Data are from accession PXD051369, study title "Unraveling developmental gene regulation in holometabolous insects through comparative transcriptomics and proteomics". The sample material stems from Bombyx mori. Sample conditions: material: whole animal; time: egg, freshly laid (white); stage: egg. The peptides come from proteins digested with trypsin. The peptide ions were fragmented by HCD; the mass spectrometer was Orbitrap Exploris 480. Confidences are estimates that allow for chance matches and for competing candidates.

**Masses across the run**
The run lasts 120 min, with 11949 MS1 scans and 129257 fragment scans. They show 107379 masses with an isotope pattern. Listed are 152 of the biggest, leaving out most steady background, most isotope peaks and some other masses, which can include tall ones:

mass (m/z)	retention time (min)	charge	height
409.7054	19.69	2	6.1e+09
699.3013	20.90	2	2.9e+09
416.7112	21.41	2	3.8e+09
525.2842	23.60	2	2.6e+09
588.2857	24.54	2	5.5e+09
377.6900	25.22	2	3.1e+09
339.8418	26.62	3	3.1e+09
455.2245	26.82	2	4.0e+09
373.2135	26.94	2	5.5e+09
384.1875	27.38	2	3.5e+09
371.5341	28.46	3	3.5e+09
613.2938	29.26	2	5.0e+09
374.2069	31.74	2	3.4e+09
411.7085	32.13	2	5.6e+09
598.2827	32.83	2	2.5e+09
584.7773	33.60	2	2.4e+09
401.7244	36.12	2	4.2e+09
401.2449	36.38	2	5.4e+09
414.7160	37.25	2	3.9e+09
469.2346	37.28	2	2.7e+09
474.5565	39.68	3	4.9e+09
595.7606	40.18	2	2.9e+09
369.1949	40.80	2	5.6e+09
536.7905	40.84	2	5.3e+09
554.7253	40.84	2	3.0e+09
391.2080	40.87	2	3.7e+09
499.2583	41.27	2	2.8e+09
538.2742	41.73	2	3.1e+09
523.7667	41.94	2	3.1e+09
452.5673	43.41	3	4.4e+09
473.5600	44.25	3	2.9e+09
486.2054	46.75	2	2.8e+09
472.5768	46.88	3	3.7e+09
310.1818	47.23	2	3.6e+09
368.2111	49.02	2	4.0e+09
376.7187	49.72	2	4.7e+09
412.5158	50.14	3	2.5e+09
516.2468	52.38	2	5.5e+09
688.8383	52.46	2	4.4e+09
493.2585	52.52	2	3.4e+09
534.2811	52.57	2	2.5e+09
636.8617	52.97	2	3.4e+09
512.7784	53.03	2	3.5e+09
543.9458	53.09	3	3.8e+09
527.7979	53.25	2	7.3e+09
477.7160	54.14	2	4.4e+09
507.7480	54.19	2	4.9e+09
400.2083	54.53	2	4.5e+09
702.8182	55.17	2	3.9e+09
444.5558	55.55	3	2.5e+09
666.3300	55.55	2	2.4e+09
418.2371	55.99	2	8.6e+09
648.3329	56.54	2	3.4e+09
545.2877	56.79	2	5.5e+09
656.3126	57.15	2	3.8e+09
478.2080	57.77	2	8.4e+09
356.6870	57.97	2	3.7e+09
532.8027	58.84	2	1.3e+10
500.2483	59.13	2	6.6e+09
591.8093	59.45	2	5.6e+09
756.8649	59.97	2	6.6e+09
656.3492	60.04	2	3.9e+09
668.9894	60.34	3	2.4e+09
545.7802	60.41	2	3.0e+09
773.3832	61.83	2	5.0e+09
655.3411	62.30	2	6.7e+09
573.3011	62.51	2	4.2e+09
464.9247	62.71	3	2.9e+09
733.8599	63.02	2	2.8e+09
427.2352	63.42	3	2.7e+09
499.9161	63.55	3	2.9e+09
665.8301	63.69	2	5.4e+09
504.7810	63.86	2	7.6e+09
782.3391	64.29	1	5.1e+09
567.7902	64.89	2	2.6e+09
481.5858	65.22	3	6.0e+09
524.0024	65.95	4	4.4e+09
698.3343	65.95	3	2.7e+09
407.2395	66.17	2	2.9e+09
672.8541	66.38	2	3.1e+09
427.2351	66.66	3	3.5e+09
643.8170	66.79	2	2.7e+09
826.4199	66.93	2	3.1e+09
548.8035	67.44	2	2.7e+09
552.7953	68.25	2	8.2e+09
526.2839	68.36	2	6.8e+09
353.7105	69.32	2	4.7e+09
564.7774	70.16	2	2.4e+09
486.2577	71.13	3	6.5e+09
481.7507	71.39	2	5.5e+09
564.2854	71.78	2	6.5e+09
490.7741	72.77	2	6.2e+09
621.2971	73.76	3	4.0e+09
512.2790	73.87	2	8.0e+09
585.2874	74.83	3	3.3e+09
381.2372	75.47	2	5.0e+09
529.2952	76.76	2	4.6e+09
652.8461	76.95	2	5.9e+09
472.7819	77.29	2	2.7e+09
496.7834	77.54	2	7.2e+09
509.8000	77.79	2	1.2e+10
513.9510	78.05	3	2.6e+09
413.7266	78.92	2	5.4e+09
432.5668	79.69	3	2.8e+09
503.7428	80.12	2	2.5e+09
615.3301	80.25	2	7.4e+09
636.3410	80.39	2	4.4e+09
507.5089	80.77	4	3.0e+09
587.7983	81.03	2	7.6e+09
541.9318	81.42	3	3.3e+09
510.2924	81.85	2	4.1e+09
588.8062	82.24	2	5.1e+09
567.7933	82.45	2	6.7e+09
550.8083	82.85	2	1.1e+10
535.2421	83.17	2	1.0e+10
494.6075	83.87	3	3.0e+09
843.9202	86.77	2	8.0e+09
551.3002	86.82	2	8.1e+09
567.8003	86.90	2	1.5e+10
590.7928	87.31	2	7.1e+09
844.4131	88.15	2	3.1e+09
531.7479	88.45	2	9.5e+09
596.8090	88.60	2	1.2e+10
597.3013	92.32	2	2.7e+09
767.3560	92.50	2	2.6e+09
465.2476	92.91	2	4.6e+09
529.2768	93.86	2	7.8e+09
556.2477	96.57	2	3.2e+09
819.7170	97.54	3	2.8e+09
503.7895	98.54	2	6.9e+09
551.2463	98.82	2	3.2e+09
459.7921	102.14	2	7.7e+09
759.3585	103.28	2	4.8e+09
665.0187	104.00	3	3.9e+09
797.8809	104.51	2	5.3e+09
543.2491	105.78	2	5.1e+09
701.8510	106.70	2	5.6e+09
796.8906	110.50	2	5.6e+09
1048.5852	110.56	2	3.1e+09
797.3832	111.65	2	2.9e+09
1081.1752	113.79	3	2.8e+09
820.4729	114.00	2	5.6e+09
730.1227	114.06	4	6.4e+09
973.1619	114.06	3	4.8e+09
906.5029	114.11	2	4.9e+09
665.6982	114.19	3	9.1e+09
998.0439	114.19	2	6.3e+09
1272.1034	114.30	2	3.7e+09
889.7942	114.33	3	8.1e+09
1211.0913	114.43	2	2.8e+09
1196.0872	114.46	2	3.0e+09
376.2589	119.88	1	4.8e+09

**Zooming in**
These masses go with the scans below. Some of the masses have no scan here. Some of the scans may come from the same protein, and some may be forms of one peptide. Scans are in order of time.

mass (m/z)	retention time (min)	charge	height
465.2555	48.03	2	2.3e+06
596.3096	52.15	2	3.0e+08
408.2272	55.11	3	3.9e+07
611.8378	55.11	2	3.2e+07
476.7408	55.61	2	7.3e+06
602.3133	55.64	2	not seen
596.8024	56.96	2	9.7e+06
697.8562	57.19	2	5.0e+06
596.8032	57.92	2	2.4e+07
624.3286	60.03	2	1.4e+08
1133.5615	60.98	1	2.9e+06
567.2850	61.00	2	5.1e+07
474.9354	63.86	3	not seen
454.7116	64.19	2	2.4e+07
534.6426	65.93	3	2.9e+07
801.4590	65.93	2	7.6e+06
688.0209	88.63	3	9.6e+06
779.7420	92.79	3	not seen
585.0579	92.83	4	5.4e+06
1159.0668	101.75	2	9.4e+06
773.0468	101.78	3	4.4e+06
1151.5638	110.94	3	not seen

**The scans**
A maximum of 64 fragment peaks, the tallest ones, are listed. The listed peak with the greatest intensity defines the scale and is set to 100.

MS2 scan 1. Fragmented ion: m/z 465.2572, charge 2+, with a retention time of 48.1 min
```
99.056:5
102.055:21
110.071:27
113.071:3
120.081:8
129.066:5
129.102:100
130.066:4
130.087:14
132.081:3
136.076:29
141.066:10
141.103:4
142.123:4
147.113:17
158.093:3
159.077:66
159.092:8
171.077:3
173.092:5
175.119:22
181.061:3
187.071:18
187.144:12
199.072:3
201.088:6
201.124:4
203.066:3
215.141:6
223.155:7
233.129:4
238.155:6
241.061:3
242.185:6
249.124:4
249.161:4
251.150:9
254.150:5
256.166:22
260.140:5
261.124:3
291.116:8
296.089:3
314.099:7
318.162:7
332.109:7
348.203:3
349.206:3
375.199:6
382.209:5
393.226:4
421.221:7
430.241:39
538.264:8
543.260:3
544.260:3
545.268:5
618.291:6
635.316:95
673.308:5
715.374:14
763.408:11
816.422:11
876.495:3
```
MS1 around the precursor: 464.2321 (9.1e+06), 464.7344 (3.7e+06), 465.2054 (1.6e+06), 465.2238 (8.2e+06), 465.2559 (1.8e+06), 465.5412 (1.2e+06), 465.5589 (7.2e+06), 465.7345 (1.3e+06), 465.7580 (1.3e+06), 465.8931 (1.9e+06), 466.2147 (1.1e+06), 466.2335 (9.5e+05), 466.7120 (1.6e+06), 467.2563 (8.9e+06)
Possible identities:
  ITGLDPSAR | 98%
Ions assigned:
y_1: 175.12
y_4: 430.24
y_5: 545.27
y_7: 715.37
y_8: 816.42
b_2: 215.14
y_1-NH3: 158.09
b_3-H2O: 254.15
a_2: 187.14
Further peaks fit a co-eluting peptide: DAESDLKPYAER (3+), giving b_2 187.07, y_3 375.20, y_4 538.26, y_5 635.32, y_6 763.41, y_7 876.50

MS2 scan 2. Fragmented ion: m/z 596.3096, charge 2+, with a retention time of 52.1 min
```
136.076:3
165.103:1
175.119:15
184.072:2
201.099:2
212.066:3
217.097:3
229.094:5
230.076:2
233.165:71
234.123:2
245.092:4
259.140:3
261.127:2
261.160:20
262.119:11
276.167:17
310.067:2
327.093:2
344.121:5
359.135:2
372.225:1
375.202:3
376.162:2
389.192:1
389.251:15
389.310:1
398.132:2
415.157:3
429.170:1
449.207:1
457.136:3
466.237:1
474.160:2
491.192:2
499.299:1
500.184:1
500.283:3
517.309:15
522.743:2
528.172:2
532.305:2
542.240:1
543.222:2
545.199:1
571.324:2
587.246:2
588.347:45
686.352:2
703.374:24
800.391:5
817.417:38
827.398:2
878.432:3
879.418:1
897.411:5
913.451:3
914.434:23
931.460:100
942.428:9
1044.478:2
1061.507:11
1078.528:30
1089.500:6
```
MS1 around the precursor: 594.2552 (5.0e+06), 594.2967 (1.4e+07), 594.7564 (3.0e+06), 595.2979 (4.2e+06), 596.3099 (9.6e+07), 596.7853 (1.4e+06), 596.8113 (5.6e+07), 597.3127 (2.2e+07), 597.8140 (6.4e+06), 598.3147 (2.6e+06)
Possible identities:
  IFNNDAQITR | 99%
Ions assigned:
y_1: 175.12
y_2: 276.17
y_3: 389.25
y_4: 517.31
y_5: 588.35
y_6: 703.37
y_7: 817.42
y_8: 931.46
y_8++: 466.24
y_9: 1078.53
b_2: 261.16
b_3: 375.20
y_2-NH3: 259.14
y_3-NH3: 372.23
y_4-H2O: 499.30
y_4-NH3: 500.28
y_5-NH3: 571.32
y_6-NH3: 686.35
y_7-NH3: 800.39
y_8-H2O: 913.45
y_8-NH3: 914.43
y_9-NH3: 1061.51
b_5-NH3: 587.25
a_2: 233.17
NN-CO internal: 201.10
NN internal: 229.09
ND internal: 230.08
FN-CO internal: 234.12
FN internal: 262.12
NND internal: 344.12
FNN internal: 376.16
NNDA internal: 415.16
NDAQ internal: 429.17
FNND internal: 491.19

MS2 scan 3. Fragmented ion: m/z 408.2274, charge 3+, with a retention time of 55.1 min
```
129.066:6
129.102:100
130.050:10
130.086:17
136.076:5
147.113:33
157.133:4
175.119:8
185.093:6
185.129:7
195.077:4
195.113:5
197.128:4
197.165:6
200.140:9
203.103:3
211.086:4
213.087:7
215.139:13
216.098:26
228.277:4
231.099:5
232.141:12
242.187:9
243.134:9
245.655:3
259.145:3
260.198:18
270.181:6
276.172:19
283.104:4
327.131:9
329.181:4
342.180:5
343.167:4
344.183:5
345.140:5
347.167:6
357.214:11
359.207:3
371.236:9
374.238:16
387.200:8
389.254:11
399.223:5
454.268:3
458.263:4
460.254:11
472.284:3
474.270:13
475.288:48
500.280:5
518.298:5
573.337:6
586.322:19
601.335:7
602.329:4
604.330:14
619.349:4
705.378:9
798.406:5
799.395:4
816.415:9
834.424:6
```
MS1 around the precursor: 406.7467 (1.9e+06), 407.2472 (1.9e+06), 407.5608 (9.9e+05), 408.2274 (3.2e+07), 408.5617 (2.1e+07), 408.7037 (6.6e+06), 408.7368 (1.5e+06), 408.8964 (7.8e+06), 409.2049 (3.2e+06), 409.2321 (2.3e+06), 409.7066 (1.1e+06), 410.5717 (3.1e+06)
Possible identities:
  FKIETETNLK | 99%
Ions assigned:
y_1: 147.11
y_2: 260.20
y_3: 374.24
y_4: 475.29
y_5: 604.33
y_6: 705.38
y_7: 834.42
y_9+++: 359.21
b_2: 276.17
b_3: 389.25
b_4: 518.30
b_5: 619.35
y_1-H2O: 129.10
y_1-NH3: 130.09
y_2-H2O: 242.19
y_3-NH3: 357.21
y_4-NH3: 458.26
y_5-H2O: 586.32
y_6-H2O++: 344.18
y_7-H2O: 816.42
b_2-NH3: 259.15
b_4-H2O: 500.28
b_5-H2O: 601.34
ET-CO internal: 203.10
ET-H2O internal: 213.09
IE-CO internal: 215.14
TN internal: 216.10
ET internal: 231.10
IE internal: 243.13
ETN-H2O internal: 327.13
TNL internal: 329.18
ETN internal: 345.14

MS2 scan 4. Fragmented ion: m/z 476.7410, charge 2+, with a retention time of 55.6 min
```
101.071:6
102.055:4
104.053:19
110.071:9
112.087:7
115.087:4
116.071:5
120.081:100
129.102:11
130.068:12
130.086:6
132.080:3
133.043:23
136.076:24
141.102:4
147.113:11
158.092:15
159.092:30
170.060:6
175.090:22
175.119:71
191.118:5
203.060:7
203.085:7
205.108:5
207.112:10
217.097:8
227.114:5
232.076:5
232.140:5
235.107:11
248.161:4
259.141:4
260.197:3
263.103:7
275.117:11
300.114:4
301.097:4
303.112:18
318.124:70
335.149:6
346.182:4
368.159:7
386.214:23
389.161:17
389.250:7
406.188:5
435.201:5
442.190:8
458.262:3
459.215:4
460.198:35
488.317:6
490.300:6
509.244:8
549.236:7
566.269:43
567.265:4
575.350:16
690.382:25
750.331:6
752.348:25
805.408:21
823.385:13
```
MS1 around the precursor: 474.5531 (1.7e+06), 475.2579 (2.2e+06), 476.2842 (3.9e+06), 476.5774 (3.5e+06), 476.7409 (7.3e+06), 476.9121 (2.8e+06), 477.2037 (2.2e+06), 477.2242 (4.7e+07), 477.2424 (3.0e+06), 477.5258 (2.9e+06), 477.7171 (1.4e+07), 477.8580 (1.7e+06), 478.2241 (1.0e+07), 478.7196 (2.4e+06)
Possible identities:
  FDDSVITR | 99%
Ions assigned:
y_1: 175.12
y_3: 389.25
y_4: 488.32
y_5: 575.35
y_6: 690.38
y_7: 805.41
b_2: 263.10
y_1-NH3: 158.09
y_2-NH3: 259.14
a_2: 235.11
imm(R-NH3): 112.09
imm(F): 120.08
Further peaks fit a co-eluting peptide: MAWGYNGR (2+), giving b_2 203.09, y_2 232.14, y_3 346.18, y_4 509.24, y_5 566.27, y_6 752.35, y_7 823.39

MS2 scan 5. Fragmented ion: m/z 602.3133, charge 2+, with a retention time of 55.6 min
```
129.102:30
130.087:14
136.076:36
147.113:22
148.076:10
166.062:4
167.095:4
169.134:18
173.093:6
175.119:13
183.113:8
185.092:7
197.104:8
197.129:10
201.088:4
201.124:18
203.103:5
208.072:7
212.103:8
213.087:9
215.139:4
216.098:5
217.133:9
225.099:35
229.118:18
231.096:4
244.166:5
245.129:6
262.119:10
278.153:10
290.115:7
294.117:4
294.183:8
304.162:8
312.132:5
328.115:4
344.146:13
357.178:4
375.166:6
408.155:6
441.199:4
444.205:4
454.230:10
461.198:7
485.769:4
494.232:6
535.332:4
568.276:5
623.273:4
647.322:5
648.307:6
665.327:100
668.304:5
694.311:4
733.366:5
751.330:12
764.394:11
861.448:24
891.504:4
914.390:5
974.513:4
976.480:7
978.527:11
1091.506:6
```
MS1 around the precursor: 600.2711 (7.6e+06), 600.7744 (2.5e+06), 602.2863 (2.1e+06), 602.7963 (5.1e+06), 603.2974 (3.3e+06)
Possible identities:
  SHSIQDLQFK via the M+1 peak | 99%
Ions assigned:
y_1: 147.11
y_2: 294.18
y_4: 535.33
y_7: 891.50
y_8: 978.53
b_2: 225.10
b_3: 312.13
b_6: 668.30
y_1-H2O: 129.10
y_1-NH3: 130.09
b_3-H2O: 294.12
a_2: 197.10

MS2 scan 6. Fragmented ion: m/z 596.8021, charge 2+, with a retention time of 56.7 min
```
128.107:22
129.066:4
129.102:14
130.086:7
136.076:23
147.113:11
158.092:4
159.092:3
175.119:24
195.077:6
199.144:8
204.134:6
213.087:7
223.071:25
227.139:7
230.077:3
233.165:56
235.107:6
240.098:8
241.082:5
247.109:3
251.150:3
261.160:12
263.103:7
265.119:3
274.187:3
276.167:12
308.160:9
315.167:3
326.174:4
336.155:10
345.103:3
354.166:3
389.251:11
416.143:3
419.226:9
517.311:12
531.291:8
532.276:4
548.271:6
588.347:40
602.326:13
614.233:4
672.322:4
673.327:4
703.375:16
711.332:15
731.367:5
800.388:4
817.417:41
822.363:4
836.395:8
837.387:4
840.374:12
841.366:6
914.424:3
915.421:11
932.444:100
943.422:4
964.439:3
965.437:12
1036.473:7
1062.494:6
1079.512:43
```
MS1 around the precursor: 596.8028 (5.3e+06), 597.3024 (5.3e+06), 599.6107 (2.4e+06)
Against scan 2, this peptide measures about 0.98 Da heavier. The peaks in common include that scan's b_2, y_1, y_2, y_3, y_4, y_5, y_6 and y_7. Shifted by that mass: that scan's y_8 to 932.44, y_9 to 1079.51.
Possible identities:
  IFN[Deamidated]NDAQITR | 99%
Ions assigned:
y_1: 175.12
y_2: 276.17
y_3: 389.25
y_4: 517.31
y_5: 588.35
y_6: 703.38
y_7: 817.42
y_8: 932.44
y_9: 1079.51
b_2: 261.16
y_1-NH3: 158.09
y_7-NH3: 800.39
y_8-NH3: 915.42
y_9-NH3: 1062.49
a_2: 233.17
N[Deamidated]N internal: 230.08
FN[Deamidated]-CO internal: 235.11
FN[Deamidated] internal: 263.10
N[Deamidated]ND internal: 345.10
N[Deamidated]NDA internal: 416.14

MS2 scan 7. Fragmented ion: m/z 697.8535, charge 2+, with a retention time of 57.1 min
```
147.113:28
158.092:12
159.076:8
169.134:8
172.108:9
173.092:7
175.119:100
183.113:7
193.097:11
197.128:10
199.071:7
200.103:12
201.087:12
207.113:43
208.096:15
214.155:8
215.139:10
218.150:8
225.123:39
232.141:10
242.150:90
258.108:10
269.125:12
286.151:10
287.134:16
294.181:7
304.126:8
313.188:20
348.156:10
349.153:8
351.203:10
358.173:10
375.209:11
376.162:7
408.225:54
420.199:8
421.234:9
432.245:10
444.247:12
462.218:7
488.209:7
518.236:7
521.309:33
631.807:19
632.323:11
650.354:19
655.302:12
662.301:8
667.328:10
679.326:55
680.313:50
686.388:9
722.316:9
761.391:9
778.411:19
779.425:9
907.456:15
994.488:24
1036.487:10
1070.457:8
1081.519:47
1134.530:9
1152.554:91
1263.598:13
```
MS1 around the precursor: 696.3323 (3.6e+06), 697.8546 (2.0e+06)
Possible identities: not identified
Part of the spectrum fits: IQASSEQEIGGFK (2+), giving y_1 147.11, b_2 242.15, y_2 294.18, b_3 313.19, y_3 351.20, y_4 408.23, y_5 521.31, y_6 650.35, y_7 778.41, y_8 907.46, y_9 994.49, y_10 1081.52, y_11 1152.55

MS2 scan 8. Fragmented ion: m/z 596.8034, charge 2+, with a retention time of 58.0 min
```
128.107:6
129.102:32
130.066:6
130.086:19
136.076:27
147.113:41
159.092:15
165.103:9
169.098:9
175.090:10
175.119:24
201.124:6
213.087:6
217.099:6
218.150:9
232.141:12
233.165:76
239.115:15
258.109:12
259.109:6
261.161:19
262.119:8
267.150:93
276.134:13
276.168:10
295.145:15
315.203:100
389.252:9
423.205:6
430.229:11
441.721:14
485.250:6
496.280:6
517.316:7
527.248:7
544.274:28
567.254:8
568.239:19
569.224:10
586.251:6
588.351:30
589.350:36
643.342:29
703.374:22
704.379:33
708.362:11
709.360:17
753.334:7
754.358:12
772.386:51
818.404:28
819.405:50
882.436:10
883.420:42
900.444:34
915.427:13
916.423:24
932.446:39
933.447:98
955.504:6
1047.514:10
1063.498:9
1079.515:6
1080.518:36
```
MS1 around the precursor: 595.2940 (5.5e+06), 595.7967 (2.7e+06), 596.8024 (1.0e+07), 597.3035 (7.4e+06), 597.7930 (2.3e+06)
The same precursor as scan 6. A modification may sit on another residue here, which would move the fragments between the two sites. The peaks in common include that scan's y_1, y_2, y_3, y_4, y_5, y_6, y_8 and y_9.
Possible identities:
  IFNN[Deamidated]DAQITR | 98%
Ions assigned:
y_1: 175.12
y_2: 276.17
y_3: 389.25
y_4: 517.32
y_5: 588.35
y_6: 703.37
y_7: 818.40
y_8: 932.45
y_9: 1079.52
b_2: 261.16
y_8-NH3: 915.43
a_2: 233.17

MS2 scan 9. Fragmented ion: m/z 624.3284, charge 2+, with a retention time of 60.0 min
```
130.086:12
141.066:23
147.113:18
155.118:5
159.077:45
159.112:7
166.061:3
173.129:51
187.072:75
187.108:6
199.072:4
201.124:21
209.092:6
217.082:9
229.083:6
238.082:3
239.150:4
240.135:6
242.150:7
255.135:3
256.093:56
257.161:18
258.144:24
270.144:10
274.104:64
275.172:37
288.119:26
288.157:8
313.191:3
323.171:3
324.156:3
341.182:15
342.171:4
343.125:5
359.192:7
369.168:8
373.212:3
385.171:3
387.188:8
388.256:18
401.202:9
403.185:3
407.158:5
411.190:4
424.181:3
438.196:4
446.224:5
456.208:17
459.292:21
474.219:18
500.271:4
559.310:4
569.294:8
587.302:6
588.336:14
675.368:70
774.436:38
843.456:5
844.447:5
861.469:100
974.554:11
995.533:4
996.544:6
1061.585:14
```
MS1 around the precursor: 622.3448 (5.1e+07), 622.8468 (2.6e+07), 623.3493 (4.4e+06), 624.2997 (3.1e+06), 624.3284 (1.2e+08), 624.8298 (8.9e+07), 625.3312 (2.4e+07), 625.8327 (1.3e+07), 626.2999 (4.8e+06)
Possible identities:
  GESLSVSEAIQK | 99%
Ions assigned:
y_1: 147.11
y_2: 275.17
y_3: 388.26
y_4: 459.29
y_5: 588.34
y_6: 675.37
y_7: 774.44
y_8: 861.47
y_9: 974.55
y_10: 1061.59
b_2: 187.07
b_3: 274.10
b_4: 387.19
b_5: 474.22
y_1-NH3: 130.09
y_2-H2O: 257.16
y_2-NH3: 258.14
y_8-H2O: 843.46
y_8-NH3: 844.45
y_11-NH3++: 587.30
b_3-H2O: 256.09
b_5-H2O: 456.21
a_2: 159.08
a_4: 359.19
a_5: 446.22
SV-CO internal: 159.11
SL-CO internal: 173.13
SV internal: 187.11
ES-H2O internal: 199.07
SL internal: 201.12
ES internal: 217.08
IQ internal: 242.15
SLS-H2O internal: 270.14
SEA internal: 288.12
SLS internal: 288.16
SEAI internal: 401.20
SVSE internal: 403.19

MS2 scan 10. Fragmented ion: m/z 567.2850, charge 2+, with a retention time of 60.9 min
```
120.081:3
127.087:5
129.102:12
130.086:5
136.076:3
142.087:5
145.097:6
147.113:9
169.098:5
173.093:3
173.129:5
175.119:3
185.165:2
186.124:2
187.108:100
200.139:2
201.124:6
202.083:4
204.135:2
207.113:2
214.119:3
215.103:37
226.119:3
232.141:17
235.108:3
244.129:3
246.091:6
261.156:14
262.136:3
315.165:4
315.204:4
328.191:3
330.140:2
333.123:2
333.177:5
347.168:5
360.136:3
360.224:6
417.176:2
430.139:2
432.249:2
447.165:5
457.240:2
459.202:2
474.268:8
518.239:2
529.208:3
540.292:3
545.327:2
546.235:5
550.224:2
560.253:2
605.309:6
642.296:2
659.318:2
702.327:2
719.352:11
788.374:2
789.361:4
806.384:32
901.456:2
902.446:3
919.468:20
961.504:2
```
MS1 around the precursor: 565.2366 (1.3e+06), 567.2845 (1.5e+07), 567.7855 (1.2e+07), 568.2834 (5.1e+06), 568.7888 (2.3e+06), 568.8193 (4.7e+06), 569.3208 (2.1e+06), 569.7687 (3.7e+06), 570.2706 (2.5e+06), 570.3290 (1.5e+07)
Possible identities:
  DVLSNMNVNK | 99%
Ions assigned:
y_1: 147.11
y_2: 261.16
y_3: 360.22
y_4: 474.27
y_5: 605.31
y_6: 719.35
y_7: 806.38
y_8: 919.47
b_2: 215.10
b_3: 328.19
y_1-H2O: 129.10
y_1-NH3: 130.09
y_2-NH3: 244.13
y_4-NH3: 457.24
y_6-NH3: 702.33
y_7-H2O: 788.37
y_7-NH3: 789.36
y_8-H2O: 901.46
y_8-NH3: 902.45
b_6-H2O: 642.30
a_2: 187.11
LS-CO internal: 173.13
NV-CO internal: 186.12
LS internal: 201.12
SN internal: 202.08
NV internal: 214.12
NM internal: 246.09
LSN internal: 315.17
SNM internal: 333.12
NMN internal: 360.14
SNMN internal: 447.17
NMNV internal: 459.20

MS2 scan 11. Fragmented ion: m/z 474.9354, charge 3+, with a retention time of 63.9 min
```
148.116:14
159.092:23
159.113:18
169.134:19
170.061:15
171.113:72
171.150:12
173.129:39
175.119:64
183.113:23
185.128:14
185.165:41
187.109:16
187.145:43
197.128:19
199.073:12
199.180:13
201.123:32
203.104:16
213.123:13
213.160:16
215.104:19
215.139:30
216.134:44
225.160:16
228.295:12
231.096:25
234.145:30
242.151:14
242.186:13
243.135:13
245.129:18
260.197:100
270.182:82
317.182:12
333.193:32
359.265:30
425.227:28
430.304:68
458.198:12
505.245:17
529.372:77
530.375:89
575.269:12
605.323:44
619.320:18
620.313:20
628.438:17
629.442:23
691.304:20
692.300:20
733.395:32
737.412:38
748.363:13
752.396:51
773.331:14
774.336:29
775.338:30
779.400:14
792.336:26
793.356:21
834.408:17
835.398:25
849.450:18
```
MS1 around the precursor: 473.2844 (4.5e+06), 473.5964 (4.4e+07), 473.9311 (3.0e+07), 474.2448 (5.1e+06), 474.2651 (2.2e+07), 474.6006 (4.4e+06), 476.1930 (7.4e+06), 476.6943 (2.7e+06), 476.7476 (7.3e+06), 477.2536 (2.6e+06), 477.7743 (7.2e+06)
Possible identities: no reliable match
Part of the spectrum fits: SKTEEDTVVAVLK (3+), giving b_2 216.13, y_2 260.20, b_3 317.18, y_3 359.27, y_4 430.30, y_5 529.37, b_5 575.27, y_6 628.44

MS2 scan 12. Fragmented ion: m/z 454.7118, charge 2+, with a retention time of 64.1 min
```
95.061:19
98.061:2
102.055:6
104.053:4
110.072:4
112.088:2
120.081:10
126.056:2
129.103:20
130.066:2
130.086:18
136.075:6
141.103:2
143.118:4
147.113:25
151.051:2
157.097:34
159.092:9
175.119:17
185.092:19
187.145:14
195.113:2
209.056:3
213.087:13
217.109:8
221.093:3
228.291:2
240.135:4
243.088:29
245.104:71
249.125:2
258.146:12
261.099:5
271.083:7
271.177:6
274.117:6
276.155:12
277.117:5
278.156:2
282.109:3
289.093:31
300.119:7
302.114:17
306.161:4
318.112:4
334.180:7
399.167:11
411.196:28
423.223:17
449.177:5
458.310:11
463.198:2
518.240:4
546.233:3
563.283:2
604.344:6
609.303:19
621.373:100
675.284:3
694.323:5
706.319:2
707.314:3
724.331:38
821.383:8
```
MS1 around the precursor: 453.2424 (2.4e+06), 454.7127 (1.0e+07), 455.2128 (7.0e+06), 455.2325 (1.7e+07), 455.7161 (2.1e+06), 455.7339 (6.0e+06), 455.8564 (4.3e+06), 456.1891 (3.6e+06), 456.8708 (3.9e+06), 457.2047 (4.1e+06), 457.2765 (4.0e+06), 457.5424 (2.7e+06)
Possible identities:
  SPDWFEK | 99%
Ions assigned:
y_1: 147.11
y_2: 276.16
y_3: 423.22
y_4: 609.30
y_5: 724.33
y_6: 821.38
y_6++: 411.20
b_2: 185.09
b_3: 300.12
y_1-H2O: 129.10
y_1-NH3: 130.09
y_2-H2O: 258.15
y_5-H2O: 706.32
b_3-H2O: 282.11
a_2: 157.10
PDW internal: 399.17
WFE internal: 463.20
PDWF internal: 546.23
imm(E): 102.06
imm(F): 120.08
imm(W): 159.09

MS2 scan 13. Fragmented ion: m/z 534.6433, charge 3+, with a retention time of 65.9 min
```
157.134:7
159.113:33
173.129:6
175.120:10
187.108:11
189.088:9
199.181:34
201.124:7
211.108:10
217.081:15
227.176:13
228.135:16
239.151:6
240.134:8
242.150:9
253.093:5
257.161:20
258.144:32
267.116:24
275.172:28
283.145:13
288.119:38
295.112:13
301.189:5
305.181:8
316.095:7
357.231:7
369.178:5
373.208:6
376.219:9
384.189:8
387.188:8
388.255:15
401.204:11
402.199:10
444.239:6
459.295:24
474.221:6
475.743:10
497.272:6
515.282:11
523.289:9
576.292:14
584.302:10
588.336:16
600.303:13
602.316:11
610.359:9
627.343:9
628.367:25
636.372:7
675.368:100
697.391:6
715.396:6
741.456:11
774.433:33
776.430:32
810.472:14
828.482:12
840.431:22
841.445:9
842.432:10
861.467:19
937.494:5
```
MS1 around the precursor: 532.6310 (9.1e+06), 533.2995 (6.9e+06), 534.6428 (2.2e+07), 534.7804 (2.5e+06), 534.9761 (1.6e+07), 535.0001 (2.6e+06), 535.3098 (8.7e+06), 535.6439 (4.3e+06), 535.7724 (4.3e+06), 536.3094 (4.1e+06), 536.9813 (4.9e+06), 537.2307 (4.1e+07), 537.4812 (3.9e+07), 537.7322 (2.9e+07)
Against scan 9, the neutral mass is about 354.27 Da heavier. The peaks in common include scan 9's y_2, y_3, y_4, y_5, y_6, y_7 and y_8. Shifted by that mass: scan 9's b_3 to 628.37 (b_6 here), b_4 to 741.46 (b_7 here), b_5 to 828.48 (b_8 here).
Possible identities:
  LLKGESLSVSEAIQK | 99%
Ions assigned:
y_2: 275.17
y_3: 388.26
y_4: 459.30
y_5: 588.34
y_6: 675.37
y_7: 774.43
y_8: 861.47
b_2: 227.18
b_6: 628.37
b_7: 741.46
b_8: 828.48
y_2-H2O: 257.16
y_2-NH3: 258.14
b_6-H2O: 610.36
b_8-H2O: 810.47
a_2: 199.18
SV-CO internal: 159.11
SL-CO internal: 173.13
SV internal: 187.11
ES-CO internal: 189.09
SL internal: 201.12
ES internal: 217.08
IQ internal: 242.15
SEA internal: 288.12
GESL internal: 387.19
SEAI internal: 401.20
KGES internal: 402.20
Further peaks fit a co-eluting peptide: VQGM[Oxidation]LFAGTK (2+), giving b_2 228.14, y_3 305.18, y_4 376.22, y_5 523.29, y_6 636.37, y_8 840.43

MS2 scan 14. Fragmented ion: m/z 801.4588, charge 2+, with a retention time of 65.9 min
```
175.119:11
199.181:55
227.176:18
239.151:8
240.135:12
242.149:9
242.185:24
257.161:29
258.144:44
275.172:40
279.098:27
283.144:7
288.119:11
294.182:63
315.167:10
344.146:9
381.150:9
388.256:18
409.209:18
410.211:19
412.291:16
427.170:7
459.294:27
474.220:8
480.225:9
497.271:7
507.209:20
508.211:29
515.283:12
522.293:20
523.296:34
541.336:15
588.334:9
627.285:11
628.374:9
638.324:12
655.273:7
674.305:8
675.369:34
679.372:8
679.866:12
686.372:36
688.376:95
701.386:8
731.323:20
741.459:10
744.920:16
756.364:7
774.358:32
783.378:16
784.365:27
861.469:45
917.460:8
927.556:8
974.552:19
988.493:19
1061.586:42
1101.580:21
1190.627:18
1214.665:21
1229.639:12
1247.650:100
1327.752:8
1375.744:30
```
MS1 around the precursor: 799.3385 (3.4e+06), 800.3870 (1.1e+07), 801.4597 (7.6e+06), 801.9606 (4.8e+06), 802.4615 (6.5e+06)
Same neutral mass as scan 13, at another charge and at about the same time. Recurring here: scan 13's b_6, b_7, y_2, y_3, y_4, y_5, y_6 and y_8.
Possible identities:
  LLKGESLSVSEAIQK | 99%
Ions assigned:
y_2: 275.17
y_3: 388.26
y_4: 459.29
y_5: 588.33
y_6: 675.37
y_8: 861.47
y_9: 974.55
y_10: 1061.59
y_11: 1190.63
y_12: 1247.65
y_13: 1375.74
y_13++: 688.38
y_14++: 744.92
b_2: 227.18
b_4: 412.29
b_5: 541.34
b_6: 628.37
b_7: 741.46
b_9: 927.56
b_12: 1214.67
b_13: 1327.75
y_2-H2O: 257.16
y_2-NH3: 258.14
y_10-H2O++: 522.29
y_12-H2O: 1229.64
y_13-H2O++: 679.37
y_13-NH3++: 679.87
a_2: 199.18
IQ internal: 242.15
LK internal: 242.19
SEA internal: 288.12
KGE internal: 315.17

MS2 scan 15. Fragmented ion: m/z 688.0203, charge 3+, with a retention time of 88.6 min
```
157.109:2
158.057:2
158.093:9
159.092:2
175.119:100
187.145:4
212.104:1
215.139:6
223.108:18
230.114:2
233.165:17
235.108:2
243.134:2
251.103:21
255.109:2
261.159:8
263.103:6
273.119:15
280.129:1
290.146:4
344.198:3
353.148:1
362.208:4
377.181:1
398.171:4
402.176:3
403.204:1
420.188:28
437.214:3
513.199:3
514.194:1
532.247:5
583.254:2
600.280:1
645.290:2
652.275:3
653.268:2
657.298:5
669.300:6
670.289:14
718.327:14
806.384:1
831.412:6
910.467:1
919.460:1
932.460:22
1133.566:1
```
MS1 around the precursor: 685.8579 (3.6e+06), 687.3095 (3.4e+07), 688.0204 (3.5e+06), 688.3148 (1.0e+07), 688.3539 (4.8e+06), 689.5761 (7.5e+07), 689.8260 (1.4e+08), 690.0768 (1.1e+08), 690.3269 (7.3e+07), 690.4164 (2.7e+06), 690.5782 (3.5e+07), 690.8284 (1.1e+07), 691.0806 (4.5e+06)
Possible identities:
  IETETNLKDVLSNMNVNK | 90%
Ions assigned:
y_2: 261.16
y_7: 806.38
y_10: 1133.57
y_16++: 910.47
b_2: 243.13
a_2: 215.14

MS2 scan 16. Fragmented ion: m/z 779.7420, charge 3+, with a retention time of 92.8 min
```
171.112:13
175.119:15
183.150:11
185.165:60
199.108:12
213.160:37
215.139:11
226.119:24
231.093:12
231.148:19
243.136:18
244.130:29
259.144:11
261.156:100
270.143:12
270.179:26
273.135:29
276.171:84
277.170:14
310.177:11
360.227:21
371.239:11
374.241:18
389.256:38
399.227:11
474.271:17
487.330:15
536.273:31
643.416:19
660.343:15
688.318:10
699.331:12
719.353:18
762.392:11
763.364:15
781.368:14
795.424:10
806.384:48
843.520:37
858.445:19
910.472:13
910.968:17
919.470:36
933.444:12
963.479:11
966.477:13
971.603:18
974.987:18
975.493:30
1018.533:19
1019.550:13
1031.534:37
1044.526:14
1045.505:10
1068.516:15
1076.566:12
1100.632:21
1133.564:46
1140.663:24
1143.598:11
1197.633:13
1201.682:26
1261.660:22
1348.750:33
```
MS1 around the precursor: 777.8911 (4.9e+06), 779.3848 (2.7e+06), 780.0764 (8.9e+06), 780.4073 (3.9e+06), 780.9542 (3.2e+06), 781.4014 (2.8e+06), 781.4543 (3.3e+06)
Relative to scan 15, the neutral mass is about 275.17 Da heavier. The peaks in common include scan 15's y_2, y_7, y_10 and y_16++.
Possible identities:
  FKIETETNLKDVLSNMNVNK | 99%
Ions assigned:
y_2: 261.16
y_3: 360.23
y_4: 474.27
y_6: 719.35
y_7: 806.38
y_8: 919.47
y_9: 1018.53
y_10: 1133.56
y_11: 1261.66
y_14++: 795.42
y_16++: 910.47
y_17++: 974.99
y_18++: 1031.53
b_2: 276.17
b_3: 389.26
b_5++: 310.18
b_8: 963.48
b_9: 1076.57
b_11++: 660.34
y_2-NH3: 244.13
y_17-NH3++: 966.48
b_2-NH3: 259.14
b_15-NH3++: 858.45
VL-CO internal: 185.17
VL internal: 213.16
IE-CO internal: 215.14
IE internal: 243.14
y_16++ iso1: 910.97
y_17++ iso1: 975.49

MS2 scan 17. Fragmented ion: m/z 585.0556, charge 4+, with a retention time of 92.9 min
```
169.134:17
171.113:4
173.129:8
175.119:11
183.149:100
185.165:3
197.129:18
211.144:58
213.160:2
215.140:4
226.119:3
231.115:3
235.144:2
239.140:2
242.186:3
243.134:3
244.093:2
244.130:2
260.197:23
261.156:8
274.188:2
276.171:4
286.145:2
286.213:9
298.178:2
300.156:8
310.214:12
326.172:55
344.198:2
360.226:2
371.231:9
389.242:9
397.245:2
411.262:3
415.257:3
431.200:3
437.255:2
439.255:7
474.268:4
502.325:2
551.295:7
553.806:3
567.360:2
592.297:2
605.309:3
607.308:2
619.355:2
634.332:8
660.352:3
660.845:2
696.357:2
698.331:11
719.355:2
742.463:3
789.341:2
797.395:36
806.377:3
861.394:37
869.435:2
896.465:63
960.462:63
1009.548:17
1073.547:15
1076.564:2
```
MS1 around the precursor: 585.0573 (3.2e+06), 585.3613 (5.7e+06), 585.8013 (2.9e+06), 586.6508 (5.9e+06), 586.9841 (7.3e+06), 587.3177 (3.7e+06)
The same neutral mass as scan 16, in a different charge state and at about the same time. Shared peaks include that scan's b_2, b_9, b_11++, y_2, y_3, y_4, y_6 and y_7.
Possible identities:
  FKIETETNLKDVLSNMNVNK | 90%
Ions assigned:
y_2: 261.16
y_3: 360.23
y_4: 474.27
y_5: 605.31
y_6: 719.36
y_7: 806.38
y_16+++: 607.31
b_2: 276.17
b_5: 619.36
b_9: 1076.56
b_11++: 660.35
y_2-NH3: 244.13

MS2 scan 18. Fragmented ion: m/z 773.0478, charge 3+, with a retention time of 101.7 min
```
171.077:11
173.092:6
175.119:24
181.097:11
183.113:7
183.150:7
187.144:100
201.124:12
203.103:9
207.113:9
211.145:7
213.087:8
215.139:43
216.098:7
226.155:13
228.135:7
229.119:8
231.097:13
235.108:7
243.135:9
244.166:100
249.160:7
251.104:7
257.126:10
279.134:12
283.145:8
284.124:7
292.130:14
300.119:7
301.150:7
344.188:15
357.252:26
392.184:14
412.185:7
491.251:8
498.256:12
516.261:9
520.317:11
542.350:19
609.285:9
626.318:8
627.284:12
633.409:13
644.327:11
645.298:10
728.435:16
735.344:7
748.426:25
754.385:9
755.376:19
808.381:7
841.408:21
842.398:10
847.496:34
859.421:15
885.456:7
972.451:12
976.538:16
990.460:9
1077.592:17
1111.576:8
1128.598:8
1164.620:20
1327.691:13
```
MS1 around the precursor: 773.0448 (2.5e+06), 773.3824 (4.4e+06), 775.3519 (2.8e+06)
Possible identities:
  TLETAQQSMYSTEVDLYLPK | 99%
Ions assigned:
y_2: 244.17
y_3: 357.25
y_4: 520.32
y_5: 633.41
y_6: 748.43
y_7: 847.50
y_8: 976.54
y_9: 1077.59
y_10: 1164.62
y_11: 1327.69
b_2: 215.14
b_3: 344.19
b_5: 516.26
b_6: 644.33
b_8: 859.42
b_9: 990.46
y_2-H2O: 226.16
b_5-H2O: 498.26
b_6-H2O: 626.32
b_7-H2O: 754.39
b_8-H2O: 841.41
b_8-NH3: 842.40
b_9-H2O: 972.45
a_2: 187.14
TA internal: 173.09
LP-CO internal: 183.15
EV-CO internal: 201.12
ET-CO internal: 203.10
LP internal: 211.15
ET-H2O internal: 213.09
QS internal: 216.10
EV internal: 229.12
ET internal: 231.10
LE internal: 243.14
YS internal: 251.10
QQ internal: 257.13
TAQ internal: 301.15
DLY internal: 392.18
VDLY internal: 491.25

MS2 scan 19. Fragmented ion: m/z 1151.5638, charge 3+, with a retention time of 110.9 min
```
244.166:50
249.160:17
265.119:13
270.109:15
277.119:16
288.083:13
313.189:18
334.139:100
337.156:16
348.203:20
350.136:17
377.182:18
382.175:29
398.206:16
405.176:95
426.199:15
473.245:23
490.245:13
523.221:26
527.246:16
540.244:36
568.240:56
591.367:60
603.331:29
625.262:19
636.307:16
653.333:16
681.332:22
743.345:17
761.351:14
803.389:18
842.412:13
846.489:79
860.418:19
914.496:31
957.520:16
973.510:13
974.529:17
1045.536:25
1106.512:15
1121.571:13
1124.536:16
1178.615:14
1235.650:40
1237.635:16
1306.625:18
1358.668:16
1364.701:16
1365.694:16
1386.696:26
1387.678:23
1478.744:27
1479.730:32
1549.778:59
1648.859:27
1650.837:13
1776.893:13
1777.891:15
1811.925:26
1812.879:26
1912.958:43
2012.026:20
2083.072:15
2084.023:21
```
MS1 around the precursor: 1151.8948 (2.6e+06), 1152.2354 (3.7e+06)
Possible identities:
  GEFAYIGPDGVTYAVTYVANEGGFQPSAPHIPK | 99%
Ions assigned:
y_2: 244.17
y_5: 591.37
y_8: 846.49
y_9: 974.53
y_11: 1178.62
y_12: 1235.65
y_13: 1364.70
y_14: 1478.74
y_15: 1549.78
y_16: 1648.86
y_17: 1811.93
y_18: 1912.96
y_19: 2012.03
y_20: 2083.07
y_27++: 1386.70
b_3: 334.14
b_4: 405.18
b_5: 568.24
b_6: 681.33
b_11: 1106.51
y_9-NH3: 957.52
a_4: 377.18
a_5: 540.24
a_6: 653.33
TY internal: 265.12
GPD internal: 270.11
EF internal: 277.12
PHI internal: 348.20
FAY internal: 382.18
PSAPH internal: 490.25
y_13 iso1: 1365.69

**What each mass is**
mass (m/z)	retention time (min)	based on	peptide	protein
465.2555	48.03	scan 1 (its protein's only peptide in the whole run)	ITGLDPSAR	Triacylglycerol lipase (Q2F644) (rests on one peptide)
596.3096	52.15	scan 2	IFNNDAQITR	Antichymotrypsin-2 (P80034)
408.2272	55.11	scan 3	FKIETETNLK	Antichymotrypsin-2 (P80034)
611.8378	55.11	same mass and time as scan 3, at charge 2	FKIETETNLK	Antichymotrypsin-2 (P80034)
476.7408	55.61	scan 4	FDDSVITR	Trafficking protein particle complex subunit 5 (A0A8R1WQ96)
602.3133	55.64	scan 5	SHSIQDLQFK via the M+1 peak	Trafficking protein particle complex subunit 5 (A0A8R1WQ96)
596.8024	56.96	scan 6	IFN[Deamidated]NDAQITR	Antichymotrypsin-2 (P80034)
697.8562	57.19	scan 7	not assigned	-
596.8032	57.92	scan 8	IFNN[Deamidated]DAQITR	Antichymotrypsin-2 (P80034)
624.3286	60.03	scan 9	GESLSVSEAIQK	Antichymotrypsin-2 (P80034)
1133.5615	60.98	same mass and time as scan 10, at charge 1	DVLSNMNVNK	Antichymotrypsin-2 (P80034)
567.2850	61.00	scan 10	DVLSNMNVNK	Antichymotrypsin-2 (P80034)
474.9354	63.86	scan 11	not assigned	-
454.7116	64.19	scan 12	SPDWFEK	FUN14 domain-containing protein 1 (A0A8R2AN25)
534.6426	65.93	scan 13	LLKGESLSVSEAIQK	Antichymotrypsin-2 (P80034)
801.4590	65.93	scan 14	LLKGESLSVSEAIQK	Antichymotrypsin-2 (P80034)
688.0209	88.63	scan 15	IETETNLKDVLSNMNVNK	Antichymotrypsin-2 (P80034)
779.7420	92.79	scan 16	FKIETETNLKDVLSNMNVNK	Antichymotrypsin-2 (P80034)
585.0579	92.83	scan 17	FKIETETNLKDVLSNMNVNK	Antichymotrypsin-2 (P80034)
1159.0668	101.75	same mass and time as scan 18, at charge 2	TLETAQQSMYSTEVDLYLPK	Antichymotrypsin-2 (P80034)
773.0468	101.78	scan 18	TLETAQQSMYSTEVDLYLPK	Antichymotrypsin-2 (P80034)
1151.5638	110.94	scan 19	GEFAYIGPDGVTYAVTYVANEGGFQPSAPHIPK	LCP18 (O96052)

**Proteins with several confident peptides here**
- Scans 2, 3, 6, 8, 9, 10, 13, 14, 15, 16, 17 and 18: 8 peptides of Antichymotrypsin-2 (P80034). These scans cover residues 254-318 of its 375 residues.
- Scans 4 and 5: 2 peptides of Trafficking protein particle complex subunit 5 (101743795, A0A8R1WQ96). These scans cover residues 44-53 and 174-181 of its 188 residues.